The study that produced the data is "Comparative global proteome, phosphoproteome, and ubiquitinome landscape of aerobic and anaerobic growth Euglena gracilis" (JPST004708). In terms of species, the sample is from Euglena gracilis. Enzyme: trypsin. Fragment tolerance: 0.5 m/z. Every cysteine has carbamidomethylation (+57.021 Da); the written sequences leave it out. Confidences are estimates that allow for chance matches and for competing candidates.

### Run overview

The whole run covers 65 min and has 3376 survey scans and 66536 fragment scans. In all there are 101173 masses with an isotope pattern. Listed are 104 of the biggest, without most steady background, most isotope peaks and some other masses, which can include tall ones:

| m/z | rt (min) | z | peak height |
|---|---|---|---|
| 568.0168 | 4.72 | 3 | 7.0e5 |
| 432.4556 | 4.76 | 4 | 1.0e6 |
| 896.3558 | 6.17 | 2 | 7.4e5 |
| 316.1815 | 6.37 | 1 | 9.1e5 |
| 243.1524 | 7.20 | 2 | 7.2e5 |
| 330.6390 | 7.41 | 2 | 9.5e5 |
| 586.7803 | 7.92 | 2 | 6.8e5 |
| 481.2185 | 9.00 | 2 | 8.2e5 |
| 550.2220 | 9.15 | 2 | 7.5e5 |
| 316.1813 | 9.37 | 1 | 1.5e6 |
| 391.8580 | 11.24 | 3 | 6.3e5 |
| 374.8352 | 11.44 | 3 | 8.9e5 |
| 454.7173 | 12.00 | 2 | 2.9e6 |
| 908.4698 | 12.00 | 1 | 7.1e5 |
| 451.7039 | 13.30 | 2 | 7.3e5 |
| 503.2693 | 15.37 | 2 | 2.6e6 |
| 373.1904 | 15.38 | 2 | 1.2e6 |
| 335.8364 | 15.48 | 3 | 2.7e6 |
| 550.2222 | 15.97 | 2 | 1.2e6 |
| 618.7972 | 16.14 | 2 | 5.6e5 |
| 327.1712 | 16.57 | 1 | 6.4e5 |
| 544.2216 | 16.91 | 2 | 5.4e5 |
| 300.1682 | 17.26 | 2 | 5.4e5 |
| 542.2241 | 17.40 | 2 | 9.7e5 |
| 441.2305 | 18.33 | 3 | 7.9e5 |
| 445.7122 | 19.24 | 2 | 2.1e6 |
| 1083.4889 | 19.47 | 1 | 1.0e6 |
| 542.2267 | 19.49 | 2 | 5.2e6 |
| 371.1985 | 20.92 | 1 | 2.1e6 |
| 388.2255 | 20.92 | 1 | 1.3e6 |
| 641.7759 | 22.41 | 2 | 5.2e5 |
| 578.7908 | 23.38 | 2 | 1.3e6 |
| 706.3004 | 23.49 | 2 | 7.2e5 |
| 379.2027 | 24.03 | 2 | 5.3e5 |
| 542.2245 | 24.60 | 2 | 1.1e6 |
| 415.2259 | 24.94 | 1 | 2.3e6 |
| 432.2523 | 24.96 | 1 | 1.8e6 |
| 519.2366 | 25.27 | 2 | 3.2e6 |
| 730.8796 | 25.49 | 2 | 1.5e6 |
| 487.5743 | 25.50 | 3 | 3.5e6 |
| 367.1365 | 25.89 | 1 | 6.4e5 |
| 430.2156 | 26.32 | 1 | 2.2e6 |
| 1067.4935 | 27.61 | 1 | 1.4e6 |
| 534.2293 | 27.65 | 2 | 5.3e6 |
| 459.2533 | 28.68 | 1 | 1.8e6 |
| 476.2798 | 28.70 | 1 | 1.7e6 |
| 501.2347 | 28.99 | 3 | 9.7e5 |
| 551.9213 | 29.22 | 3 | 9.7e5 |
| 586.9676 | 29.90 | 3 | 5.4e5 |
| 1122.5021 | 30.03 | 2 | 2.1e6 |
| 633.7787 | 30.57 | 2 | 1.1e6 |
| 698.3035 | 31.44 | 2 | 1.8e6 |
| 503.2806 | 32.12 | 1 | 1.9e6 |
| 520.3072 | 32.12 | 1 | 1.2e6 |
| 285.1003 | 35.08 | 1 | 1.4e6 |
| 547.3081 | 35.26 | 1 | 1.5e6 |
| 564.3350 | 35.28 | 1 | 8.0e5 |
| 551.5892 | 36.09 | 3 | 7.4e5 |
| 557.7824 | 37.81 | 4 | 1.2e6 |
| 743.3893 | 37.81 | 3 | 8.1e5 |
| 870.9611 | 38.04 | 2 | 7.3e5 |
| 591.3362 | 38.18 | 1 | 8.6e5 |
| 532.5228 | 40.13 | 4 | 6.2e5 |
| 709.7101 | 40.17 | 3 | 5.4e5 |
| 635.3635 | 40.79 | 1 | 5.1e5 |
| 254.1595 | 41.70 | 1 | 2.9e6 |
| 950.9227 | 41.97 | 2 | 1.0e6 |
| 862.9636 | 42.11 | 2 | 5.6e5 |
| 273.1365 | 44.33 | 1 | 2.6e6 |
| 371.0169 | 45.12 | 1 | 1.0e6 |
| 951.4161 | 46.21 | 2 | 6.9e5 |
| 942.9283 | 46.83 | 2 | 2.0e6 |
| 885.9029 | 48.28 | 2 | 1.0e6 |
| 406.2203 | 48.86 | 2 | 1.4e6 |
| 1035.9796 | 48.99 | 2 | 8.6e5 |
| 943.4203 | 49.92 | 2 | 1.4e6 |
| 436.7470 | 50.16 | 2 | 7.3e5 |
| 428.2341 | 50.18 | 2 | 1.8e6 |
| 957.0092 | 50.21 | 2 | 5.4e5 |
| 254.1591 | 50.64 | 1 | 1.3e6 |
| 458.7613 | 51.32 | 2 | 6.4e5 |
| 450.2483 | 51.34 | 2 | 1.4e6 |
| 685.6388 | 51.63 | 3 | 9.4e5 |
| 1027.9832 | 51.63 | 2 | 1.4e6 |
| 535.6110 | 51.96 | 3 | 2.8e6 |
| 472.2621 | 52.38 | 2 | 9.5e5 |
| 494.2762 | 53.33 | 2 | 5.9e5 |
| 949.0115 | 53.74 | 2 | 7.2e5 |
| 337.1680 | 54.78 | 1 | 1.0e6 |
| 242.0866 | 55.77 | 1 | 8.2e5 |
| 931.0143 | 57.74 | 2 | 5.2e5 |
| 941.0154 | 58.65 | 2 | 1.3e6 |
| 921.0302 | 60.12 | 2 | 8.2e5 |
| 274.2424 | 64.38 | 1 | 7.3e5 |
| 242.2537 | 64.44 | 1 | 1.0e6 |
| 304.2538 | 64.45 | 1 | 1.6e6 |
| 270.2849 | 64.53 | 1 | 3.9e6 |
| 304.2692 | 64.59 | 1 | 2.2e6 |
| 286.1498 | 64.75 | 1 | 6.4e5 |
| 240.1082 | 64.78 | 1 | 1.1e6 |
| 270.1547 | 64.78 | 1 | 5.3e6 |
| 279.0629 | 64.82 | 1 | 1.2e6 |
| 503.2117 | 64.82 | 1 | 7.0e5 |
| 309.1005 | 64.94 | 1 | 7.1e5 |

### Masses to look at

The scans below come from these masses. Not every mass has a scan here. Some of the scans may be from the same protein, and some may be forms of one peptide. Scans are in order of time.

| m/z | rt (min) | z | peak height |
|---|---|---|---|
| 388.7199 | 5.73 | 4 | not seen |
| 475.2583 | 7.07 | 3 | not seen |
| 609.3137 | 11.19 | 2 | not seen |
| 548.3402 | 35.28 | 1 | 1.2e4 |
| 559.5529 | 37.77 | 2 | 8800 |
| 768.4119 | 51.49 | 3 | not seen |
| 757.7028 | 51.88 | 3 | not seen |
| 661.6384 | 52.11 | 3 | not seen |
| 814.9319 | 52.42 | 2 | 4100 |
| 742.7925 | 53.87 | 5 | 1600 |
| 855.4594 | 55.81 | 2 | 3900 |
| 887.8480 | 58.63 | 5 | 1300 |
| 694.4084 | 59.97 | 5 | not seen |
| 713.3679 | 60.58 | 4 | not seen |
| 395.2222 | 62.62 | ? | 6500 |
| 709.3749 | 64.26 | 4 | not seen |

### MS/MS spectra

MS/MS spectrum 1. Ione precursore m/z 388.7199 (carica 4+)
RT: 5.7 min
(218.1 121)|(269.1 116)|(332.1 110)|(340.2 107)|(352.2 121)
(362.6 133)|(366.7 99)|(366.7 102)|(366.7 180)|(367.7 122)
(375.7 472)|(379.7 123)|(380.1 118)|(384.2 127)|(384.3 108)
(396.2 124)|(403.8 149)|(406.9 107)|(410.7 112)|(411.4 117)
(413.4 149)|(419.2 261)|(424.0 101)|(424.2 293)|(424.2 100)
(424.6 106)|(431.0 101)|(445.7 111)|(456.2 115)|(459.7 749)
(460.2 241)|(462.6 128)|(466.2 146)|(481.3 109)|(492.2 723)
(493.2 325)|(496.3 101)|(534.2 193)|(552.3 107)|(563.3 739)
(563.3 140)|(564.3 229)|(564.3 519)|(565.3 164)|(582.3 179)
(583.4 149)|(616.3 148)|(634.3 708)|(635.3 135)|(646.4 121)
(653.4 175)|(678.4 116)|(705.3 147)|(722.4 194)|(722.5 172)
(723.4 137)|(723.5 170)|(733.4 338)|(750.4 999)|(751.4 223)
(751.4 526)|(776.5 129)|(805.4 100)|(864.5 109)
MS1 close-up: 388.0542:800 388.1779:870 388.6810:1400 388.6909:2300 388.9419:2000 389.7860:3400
Peak identities: 492.2: y4; 563.3: y5 +A; 634.3: y6 +A; 705.3: y7 +A; 384.2: b3 +KVR; 481.3: b4 +P; 582.3: b5 +T; 340.2: b6++ +P; 750.4: b7 +A; 375.7: b7++; 424.2: b8++ +P; 459.7: b9++ +A; 493.2: y4 iso1; 635.3: y6 iso1; 751.4: b7 iso1
First choice: KVRPTPAPAAASTER
Est. probability: 0.99
Other contenders: none found
From: Chloroplast light-harvesting complex I protein (Lhca9, A8HPE0, Euglena gracilis)

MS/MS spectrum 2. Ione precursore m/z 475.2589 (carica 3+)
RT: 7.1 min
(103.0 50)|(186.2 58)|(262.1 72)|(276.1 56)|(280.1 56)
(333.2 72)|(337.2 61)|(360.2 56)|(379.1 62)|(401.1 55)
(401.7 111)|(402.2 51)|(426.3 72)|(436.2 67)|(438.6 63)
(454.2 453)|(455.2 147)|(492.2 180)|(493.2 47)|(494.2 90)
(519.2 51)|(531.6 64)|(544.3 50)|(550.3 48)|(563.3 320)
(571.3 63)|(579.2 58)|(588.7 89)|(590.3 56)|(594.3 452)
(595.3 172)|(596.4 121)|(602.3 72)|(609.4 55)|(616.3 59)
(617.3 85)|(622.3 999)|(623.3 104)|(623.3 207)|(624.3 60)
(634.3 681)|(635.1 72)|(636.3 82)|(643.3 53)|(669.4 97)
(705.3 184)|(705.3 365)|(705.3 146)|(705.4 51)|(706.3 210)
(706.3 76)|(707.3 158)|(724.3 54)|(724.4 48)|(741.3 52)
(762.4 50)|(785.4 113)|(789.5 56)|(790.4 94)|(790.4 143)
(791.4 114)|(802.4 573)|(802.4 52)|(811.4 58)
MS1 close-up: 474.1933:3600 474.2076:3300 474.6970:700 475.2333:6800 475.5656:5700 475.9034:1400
Against scan 1, the neutral mass is about 128.10 Da lighter. Recurring here: that scan's y4, y5, y6 and y7. Moved by the same mass, divided by the ion's charge: scan 1's b5 to 454.2 (b4 here), b6++ to 276.1 (b5++ here), b7 to 622.3 (b6 here), b8++ to 360.2 (b7++ here).
Peak identities: 492.2: y4; 563.3: y5 +A; 634.3: y6 +A; 705.3: y7 +A; 802.4: y8 +P; 401.7: y8++; 454.2: b4; 276.1: b5++ +P; 622.3: b6 +A; 360.2: b7++ +P; 790.4: b8 +A; 617.3: y6-NH3; 785.4: y8-NH3; 594.3: a6; 455.2: b4 iso1; 493.2: y4 iso1; 623.3: b6 iso1; 635.1: y6 iso1
First choice: VRPTPAPAAASTER
Est. probability: 0.99
Other contenders: none found
From: Chloroplast light-harvesting complex I protein (Lhca9, A8HPE0, Euglena gracilis)

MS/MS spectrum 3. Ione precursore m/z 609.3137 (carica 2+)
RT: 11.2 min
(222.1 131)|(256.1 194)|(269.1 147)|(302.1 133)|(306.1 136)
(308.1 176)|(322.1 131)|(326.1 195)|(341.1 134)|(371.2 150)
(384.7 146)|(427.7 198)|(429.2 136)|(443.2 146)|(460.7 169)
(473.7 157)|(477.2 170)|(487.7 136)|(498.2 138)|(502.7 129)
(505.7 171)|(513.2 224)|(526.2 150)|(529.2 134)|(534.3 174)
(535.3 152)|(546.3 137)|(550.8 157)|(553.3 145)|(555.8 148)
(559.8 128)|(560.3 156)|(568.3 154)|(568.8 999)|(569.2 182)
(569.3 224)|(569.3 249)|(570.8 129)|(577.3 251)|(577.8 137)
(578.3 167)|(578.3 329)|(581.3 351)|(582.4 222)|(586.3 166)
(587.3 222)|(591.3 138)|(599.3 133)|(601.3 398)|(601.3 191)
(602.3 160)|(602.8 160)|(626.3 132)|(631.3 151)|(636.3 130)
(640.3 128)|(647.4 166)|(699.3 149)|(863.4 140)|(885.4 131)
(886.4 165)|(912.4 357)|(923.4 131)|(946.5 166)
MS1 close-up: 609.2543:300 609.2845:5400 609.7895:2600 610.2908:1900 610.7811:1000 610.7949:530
Peak identities: none made
First choice: no peptide assigned

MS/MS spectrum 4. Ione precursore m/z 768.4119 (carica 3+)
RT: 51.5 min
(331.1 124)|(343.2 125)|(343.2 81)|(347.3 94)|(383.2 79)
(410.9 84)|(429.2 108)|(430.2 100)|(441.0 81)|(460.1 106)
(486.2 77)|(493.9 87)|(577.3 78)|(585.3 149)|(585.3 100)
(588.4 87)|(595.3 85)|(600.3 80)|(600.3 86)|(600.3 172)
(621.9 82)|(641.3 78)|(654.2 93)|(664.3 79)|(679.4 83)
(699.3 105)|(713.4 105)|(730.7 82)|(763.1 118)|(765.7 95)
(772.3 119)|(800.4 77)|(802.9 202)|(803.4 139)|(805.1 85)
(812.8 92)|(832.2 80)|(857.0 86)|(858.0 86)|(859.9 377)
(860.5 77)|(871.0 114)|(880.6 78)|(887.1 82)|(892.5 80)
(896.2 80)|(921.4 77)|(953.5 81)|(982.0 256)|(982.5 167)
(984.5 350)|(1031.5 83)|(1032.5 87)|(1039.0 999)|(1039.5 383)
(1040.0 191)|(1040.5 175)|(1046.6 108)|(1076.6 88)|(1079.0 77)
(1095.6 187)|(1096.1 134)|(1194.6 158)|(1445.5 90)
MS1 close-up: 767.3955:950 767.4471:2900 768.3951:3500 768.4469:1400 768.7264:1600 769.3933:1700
Peak identities: 984.5: y8; 1194.6: y10 +PL; 802.9: y14++; 859.9: y15++ +N; 982.0: y18++ +SGV; 1039.0: y19++ +D; 1095.6: y20++ +L; 429.2: b4; 486.2: b5 +G; 585.3: b6 +V; 699.3: b7 +N; 1079.0: b20++
First choice: LLDSGVNPAELPLPHDFILDK
Est. probability: 0.99
Other contenders: none found
From: Photosystem I P700 chlorophyll a apoprotein A1 (psaA, P19430, Euglena gracilis)

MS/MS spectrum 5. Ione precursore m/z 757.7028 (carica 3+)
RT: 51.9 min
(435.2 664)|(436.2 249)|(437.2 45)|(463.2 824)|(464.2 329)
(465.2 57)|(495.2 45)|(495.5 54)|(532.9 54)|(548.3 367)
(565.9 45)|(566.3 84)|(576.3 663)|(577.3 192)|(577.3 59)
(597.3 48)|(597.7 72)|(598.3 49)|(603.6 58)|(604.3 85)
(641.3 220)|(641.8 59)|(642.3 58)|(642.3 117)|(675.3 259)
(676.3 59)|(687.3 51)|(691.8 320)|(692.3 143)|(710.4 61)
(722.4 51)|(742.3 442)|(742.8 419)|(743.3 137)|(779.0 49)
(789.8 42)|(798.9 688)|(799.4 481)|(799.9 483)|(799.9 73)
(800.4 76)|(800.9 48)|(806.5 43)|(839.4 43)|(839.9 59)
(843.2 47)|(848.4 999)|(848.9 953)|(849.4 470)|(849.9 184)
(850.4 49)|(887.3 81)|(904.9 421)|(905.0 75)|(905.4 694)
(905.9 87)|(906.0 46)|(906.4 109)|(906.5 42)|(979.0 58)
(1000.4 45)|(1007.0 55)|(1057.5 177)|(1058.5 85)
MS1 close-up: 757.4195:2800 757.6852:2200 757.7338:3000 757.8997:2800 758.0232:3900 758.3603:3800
Peak identities: 641.3: y5; 887.3: y7 +MD; 1000.4: y8 +I; 1057.5: y9 +G; 691.8: y12++ +TSH; 742.3: y13++ +T; 798.9: y14++ +L; 848.4: y15++ +V; 566.3: y15+++; 905.4: y16++ +I; 1007.0: y18++ +GF; 463.2: b4; 576.3: b5 +I; 675.3: b6 +V; 464.2: b4 iso1; 577.3: b5 iso1; 676.3: b6 iso1; 1058.5: y9 iso1
First choice: (pyro)-QFGFIVLTTSHGIMDHEEAR
Est. probability: 0.99
Other contenders: none found
From: 40S small subunit ribosomal protein uS8 (A0A7L5NWM3, Euglena gracilis)

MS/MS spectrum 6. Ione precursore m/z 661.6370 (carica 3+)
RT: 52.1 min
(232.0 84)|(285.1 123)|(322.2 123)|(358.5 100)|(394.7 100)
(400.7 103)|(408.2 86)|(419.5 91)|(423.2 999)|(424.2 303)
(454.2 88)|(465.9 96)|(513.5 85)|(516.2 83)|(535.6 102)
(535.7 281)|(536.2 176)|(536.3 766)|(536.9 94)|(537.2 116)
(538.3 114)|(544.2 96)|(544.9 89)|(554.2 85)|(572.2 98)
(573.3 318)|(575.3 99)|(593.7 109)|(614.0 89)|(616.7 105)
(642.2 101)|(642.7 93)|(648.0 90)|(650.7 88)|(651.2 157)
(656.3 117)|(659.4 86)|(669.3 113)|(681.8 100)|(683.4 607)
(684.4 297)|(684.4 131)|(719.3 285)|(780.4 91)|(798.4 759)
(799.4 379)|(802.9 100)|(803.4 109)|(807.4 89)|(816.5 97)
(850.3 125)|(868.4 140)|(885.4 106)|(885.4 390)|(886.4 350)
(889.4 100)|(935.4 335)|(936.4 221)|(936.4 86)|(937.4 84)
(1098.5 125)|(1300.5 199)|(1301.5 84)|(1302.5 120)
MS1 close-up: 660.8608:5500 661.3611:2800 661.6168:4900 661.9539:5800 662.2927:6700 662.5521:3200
Peak identities: 322.2: y2 +FR; 423.2: y3 +T; 536.3: y4 +L; 683.4: y5 +F; 798.4: y6 +D; 885.4: y7 +S; 719.3: b5; 935.4: b7 +SE; 1098.5: b8 +Y; 593.7: b9++ +S; 1300.5: b10 +D; 651.2: b10++; 780.4: y6-H2O; 868.4: y13++ or y7-NH3; 424.2: y3 iso1; 684.4: y5 iso1; 799.4: y6 iso1; 936.4: b7 iso1; 1301.5: b10 iso1
First choice: FTFHWSEYSDFLTFR
Est. probability: 0.99
Other contenders: none found
From: Photosystem I P700 chlorophyll a apoprotein A1 (psaA, P19430, Euglena gracilis)

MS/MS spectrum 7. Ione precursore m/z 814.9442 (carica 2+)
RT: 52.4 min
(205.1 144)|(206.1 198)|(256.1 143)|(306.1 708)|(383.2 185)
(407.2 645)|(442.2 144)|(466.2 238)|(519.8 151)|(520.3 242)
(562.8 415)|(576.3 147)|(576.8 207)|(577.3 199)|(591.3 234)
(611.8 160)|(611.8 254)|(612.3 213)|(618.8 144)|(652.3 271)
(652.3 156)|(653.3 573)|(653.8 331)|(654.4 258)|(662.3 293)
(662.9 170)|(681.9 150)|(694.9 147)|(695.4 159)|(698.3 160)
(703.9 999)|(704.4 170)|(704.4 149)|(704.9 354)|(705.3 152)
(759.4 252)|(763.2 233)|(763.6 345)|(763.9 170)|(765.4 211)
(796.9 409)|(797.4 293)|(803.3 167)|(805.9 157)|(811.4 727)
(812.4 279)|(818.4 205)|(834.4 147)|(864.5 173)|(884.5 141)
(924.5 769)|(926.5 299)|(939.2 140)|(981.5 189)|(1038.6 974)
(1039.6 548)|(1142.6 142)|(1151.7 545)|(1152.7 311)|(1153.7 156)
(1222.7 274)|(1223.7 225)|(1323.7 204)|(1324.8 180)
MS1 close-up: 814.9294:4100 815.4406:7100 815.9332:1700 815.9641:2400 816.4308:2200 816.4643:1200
Peak identities: 205.1: y1 +W; 306.1: y2 +T; 407.2: y3 +T; 591.3: y5 +IA; 705.3: y7 +GG; 818.4: y8 +L; 698.3: b7; 811.4: b8 +L; 924.5: b9 +L; 981.5: b10 +G; 1038.6: b11 +G; 519.8: b11++; 1151.7: b12 +I; 576.3: b12++; 1222.7: b13 +A; 611.8: b13++; 1323.7: b14 +T; 662.3: b14++; 805.9: p-H2O++; 812.4: b8 iso1; 1039.6: b11 iso1; 1152.7: b12 iso1; 1223.7: b13 iso1; 1324.8: b14 iso1
First choice: AVGVAHYLLGGIATTW
Est. probability: 0.99
Other contenders: none found
From: Photosystem I P700 chlorophyll a apoprotein A1 (psaA, P19430, Euglena gracilis)

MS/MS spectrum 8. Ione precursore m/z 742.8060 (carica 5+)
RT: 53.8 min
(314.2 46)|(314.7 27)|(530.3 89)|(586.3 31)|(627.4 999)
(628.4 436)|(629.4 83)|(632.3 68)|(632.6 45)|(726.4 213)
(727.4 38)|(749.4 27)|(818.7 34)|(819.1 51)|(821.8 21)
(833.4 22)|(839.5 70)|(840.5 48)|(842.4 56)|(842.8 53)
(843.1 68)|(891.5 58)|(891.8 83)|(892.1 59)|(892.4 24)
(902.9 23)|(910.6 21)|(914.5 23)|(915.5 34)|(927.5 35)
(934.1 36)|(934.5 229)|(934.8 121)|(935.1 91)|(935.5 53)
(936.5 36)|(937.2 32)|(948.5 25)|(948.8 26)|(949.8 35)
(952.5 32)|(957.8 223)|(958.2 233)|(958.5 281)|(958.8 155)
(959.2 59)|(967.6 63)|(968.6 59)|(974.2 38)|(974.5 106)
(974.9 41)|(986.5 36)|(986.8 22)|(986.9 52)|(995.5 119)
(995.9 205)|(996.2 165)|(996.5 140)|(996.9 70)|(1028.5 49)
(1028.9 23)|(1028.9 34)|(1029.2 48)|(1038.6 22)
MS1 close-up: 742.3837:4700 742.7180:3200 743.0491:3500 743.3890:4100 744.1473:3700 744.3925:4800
Peak identities: 530.3: y4; 627.4: y5 +P; 726.4: y6 +V; 839.5: y7 +L; 910.6: y8 +A; 967.6: y9 +G; 1038.6: y10 +A; 927.5: b16++; 891.8: b23+++; 934.5: b25+++ +AG; 995.9: b27+++ +AL; 996.5: b17-H2O++; 957.8: y18++ or b26+++; 628.4: y5 iso1; 727.4: y6 iso1; 840.5: y7 iso1
First choice: NPNALERFRVSEVFHGRLAM(ox)LAFAGALVPELLR
Est. probability: 0.90
Other contenders: none found
From: Chloroplast light-harvesting complex I protein (Lhca9, A8HPE0, Euglena gracilis)

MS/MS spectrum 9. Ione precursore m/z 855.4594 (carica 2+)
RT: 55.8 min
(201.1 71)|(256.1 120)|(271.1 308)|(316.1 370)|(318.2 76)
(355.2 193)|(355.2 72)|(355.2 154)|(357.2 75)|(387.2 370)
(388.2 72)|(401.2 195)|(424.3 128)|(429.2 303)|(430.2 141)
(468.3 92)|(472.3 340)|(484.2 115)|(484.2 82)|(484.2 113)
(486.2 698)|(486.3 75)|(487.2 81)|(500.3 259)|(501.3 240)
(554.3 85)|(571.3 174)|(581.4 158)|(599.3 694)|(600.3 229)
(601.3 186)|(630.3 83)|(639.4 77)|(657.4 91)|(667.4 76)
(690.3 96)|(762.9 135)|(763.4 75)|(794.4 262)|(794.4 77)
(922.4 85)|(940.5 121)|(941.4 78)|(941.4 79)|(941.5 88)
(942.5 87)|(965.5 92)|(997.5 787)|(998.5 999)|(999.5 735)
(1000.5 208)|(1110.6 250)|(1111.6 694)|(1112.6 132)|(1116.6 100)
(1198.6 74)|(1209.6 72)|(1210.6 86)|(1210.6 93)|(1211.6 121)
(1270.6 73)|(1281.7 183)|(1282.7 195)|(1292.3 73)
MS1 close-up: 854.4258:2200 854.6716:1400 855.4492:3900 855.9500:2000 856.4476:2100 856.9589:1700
Peak identities: 355.2: y3 +HAK; 484.2: y4 +Q(deam); 794.4: y6 +YF; 941.5: y7 +F; 998.5: y8 +G; 1111.6: y9 +L; 1210.6: y10 +V; 1281.7: y11 +A; 763.4: y13++ +MI; 316.1: b3 +LAM; 429.2: b4 +I; 500.3: b5 +A; 599.3: b6 +V; 201.1: y2-NH3; 581.4: b6-H2O; 1209.6: b11-NH3; 401.2: a4; 472.3: a5; 571.3: a6; 1198.6: a11; 600.3: b6 iso1; 999.5: y8 iso1; 1112.6: y9 iso1
First choice: LAMIAVLGFYFQ(deam)HAK
Est. probability: 0.95
Other contenders: none found
From: Chloroplast light-harvesting complex I protein (Lhca9, A8HPE0, Euglena gracilis)

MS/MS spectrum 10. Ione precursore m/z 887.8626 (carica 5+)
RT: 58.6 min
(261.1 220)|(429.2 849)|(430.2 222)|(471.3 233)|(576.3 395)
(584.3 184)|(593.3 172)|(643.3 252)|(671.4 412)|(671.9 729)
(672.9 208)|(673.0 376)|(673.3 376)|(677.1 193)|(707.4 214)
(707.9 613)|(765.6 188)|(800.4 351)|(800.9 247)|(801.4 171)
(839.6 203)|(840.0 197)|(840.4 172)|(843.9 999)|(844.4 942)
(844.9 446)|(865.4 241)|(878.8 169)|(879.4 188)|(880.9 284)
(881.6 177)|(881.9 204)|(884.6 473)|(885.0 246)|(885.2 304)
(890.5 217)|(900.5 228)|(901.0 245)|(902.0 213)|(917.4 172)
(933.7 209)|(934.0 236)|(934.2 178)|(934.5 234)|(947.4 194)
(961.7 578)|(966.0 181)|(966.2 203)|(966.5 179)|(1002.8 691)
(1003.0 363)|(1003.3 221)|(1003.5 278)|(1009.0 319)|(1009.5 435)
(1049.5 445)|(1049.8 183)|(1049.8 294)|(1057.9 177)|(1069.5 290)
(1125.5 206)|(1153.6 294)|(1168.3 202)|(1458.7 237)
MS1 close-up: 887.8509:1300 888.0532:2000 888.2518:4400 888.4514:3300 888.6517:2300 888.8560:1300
Peak identities: 261.1: y2 +NK; 471.3: y4 +PI; 584.3: y5 +L; 671.4: y6 +S; 643.3: y11++; 671.9: y12++ +G; 707.4: y13++ +A; 843.9: y15++ +SW; 1009.0: y18++ +GCL; 429.2: b3 +LEW; 576.3: b4 +F; 917.4: b7 +QNV; 1125.5: b19++; 1153.6: b20++ +G; 890.5: y8-NH3; 800.4: y14++ or b6-H2O; 900.5: b7-NH3 or y16++; 884.6: p-H2O^5; 430.2: b3 iso1
First choice: LEWFQNVESMLNHHLSGLLGLGCLSWAGHQIHVSLPINK
Est. probability: 0.90
Other contenders: none found
From: Photosystem I P700 chlorophyll a apoprotein A1 (psaA, P19430, Euglena gracilis)

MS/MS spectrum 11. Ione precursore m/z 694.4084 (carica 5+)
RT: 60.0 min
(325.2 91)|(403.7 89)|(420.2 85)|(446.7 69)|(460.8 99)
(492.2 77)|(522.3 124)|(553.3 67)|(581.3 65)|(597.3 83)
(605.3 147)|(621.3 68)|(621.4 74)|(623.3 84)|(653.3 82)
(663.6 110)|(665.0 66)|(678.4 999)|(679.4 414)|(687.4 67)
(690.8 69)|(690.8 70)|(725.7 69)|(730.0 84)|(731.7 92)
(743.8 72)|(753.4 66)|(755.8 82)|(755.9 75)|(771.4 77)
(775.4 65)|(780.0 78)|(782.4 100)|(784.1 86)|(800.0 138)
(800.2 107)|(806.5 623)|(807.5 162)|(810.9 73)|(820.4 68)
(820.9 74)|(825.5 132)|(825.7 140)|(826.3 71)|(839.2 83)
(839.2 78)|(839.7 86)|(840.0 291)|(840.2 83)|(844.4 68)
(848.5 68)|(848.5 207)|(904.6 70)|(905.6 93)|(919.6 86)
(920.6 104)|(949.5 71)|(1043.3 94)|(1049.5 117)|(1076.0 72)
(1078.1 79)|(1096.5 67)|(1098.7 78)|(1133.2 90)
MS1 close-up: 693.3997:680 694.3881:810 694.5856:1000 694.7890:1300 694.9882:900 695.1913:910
Peak identities: 522.3: y4; 621.4: y5 +V; 678.4: y6 +G; 806.5: y7 +K; 403.7: y7++; 919.6: y8 +L; 730.0: y13++; 848.5: y15++ +HV; 904.6: y16++ +I; 1133.2: y20++; 755.8: y20+++; 605.3: b6; 325.2: b4-H2O; 839.2: y22+++ or y15-H2O++; 679.4: y6 iso1; 807.5: y7 iso1
First choice: LGTADFLVHHIHAFTIHVTVLILLKGVLFSR
Est. probability: 0.99
Other contenders: none found
From: Photosystem I P700 chlorophyll a apoprotein A1 (psaA, P19430, Euglena gracilis)

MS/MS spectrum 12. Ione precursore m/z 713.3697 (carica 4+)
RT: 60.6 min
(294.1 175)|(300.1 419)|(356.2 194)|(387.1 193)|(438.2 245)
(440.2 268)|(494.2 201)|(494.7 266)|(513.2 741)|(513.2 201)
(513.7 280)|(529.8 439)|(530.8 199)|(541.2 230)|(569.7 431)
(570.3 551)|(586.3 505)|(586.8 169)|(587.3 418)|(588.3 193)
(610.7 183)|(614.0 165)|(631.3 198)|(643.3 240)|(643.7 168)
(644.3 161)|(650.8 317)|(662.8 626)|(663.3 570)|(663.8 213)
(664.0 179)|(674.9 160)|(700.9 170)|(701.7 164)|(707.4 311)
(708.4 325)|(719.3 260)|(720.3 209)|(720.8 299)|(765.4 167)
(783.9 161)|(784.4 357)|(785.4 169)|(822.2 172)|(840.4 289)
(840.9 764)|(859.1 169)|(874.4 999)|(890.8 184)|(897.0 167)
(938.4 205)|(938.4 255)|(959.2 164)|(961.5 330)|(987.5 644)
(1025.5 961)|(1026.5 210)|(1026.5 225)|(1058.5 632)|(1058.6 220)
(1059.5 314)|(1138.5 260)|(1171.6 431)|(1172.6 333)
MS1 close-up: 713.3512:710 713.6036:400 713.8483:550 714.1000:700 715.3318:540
Peak identities: 440.2: y4; 587.3: y5 +F; 294.1: y5++; 938.4: y8 +GM(ox)F; 1025.5: y9 +S; 513.2: y9++; 1138.5: y10 +L; 569.7: y10++; 662.8: y11++ +W; 719.3: y12++ +I; 784.4: y13++ +E; 840.9: y14++ +I; 897.0: y15++ +I; 874.4: b8; 987.5: b9 +L; 494.2: b9++; 1058.5: b10 +A; 529.8: b10++; 1171.6: b11 +I; 586.3: b11++; 643.3: b12++ +I; 707.4: b13++ +E; 387.1: b4-H2O; 588.3: y5 iso1; 1026.5: y9 iso1; 1172.6: b11 iso1
First choice: VFSAHFGQLAIIEIWLSGM(ox)FFHGAR
Est. probability: 0.99
Other contenders: none found
From: Photosystem I P700 chlorophyll a apoprotein A1 (psaA, P19430, Euglena gracilis)

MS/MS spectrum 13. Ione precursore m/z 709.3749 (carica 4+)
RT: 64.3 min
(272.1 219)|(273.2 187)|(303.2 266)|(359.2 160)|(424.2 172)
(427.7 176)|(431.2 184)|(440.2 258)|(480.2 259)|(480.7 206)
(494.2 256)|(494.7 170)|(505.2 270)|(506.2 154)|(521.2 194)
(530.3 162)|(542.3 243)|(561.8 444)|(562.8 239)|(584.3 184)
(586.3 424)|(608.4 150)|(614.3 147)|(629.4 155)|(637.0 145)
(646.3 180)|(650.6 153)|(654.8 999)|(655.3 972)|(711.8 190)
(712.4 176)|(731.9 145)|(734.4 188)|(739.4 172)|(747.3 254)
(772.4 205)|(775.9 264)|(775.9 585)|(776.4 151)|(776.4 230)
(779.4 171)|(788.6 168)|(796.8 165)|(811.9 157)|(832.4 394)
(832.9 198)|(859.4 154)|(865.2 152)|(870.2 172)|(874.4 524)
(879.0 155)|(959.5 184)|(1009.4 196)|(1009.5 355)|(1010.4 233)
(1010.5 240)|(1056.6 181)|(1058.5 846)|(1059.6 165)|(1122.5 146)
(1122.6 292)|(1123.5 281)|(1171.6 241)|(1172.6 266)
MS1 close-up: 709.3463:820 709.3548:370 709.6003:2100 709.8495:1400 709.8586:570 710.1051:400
Relative to scan 12, this peptide measures about 15.98 Da lighter. Shared peaks include scan 12's b8, b9++, b10, b11, b11++ and y4. Moved by the same mass, divided by the ion's charge: that scan's y9 to 1009.5, y9++ to 505.2, y10 to 1122.6, y10++ to 561.8, y11++ to 655.3.
Peak identities: 303.2: y3 +GAR; 440.2: y4 +H; 734.4: y6 +FF; 1009.5: y9 +SGM; 505.2: y9++; 1122.6: y10 +L; 561.8: y10++; 655.3: y11++ +W; 711.8: y12++ +I; 775.9: y13++ +E; 832.4: y14++ +I; 542.3: b5; 874.4: b8 +FGQ; 494.2: b9++ +L; 1058.5: b10 +A; 1171.6: b11 +I; 586.3: b11++; 1010.4: y9 iso1; 1059.6: b10 iso1
First choice: VFSAHFGQLAIIEIWLSGMFFHGAR
Est. probability: 0.99
Other contenders: none found
From: Photosystem I P700 chlorophyll a apoprotein A1 (psaA, P19430, Euglena gracilis)

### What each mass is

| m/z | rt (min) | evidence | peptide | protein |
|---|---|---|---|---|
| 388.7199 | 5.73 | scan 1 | KVRPTPAPAAASTER | Lhca9 |
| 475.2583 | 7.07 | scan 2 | VRPTPAPAAASTER | Lhca9 |
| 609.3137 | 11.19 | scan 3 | unlabelled | - |
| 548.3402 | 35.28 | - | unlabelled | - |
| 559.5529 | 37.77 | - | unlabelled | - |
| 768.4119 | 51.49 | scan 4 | LLDSGVNPAELPLPHDFILDK | psaA |
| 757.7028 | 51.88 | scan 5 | (pyro)-QFGFIVLTTSHGIMDHEEAR | 40S small subunit ribosomal protein uS8 (A0A7L5NWM3) |
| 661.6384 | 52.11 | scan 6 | FTFHWSEYSDFLTFR | psaA |
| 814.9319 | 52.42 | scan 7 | AVGVAHYLLGGIATTW | psaA |
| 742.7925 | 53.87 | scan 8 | NPNALERFRVSEVFHGRLAM(ox)LAFAGALVPELLR | Lhca9 |
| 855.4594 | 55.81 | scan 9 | LAMIAVLGFYFQ(deam)HAK | Lhca9 |
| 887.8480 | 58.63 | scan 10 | LEWFQNVESMLNHHLSGLLGLGCLSWAGHQIHVSLPINK | psaA |
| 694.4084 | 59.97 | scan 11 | LGTADFLVHHIHAFTIHVTVLILLKGVLFSR | psaA |
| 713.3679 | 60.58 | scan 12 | VFSAHFGQLAIIEIWLSGM(ox)FFHGAR | psaA |
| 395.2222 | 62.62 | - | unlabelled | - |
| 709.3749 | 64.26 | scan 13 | VFSAHFGQLAIIEIWLSGMFFHGAR | psaA |

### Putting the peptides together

- Scans 1, 2, 8 and 9: 4 peptides of Chloroplast light-harvesting complex I protein (Lhca9, A8HPE0, Euglena gracilis). These scans cover residues 116-130, 160-174 and 406-438 of its 556 residues.
- Scans 4, 6, 7, 10, 11, 12 and 13: 6 peptides of Photosystem I P700 chlorophyll a apoprotein A1 (psaA, P19430, Euglena gracilis). These scans cover residues 73-97, 188-247, 265-279, 528-558 and 725-740 of its 751 residues.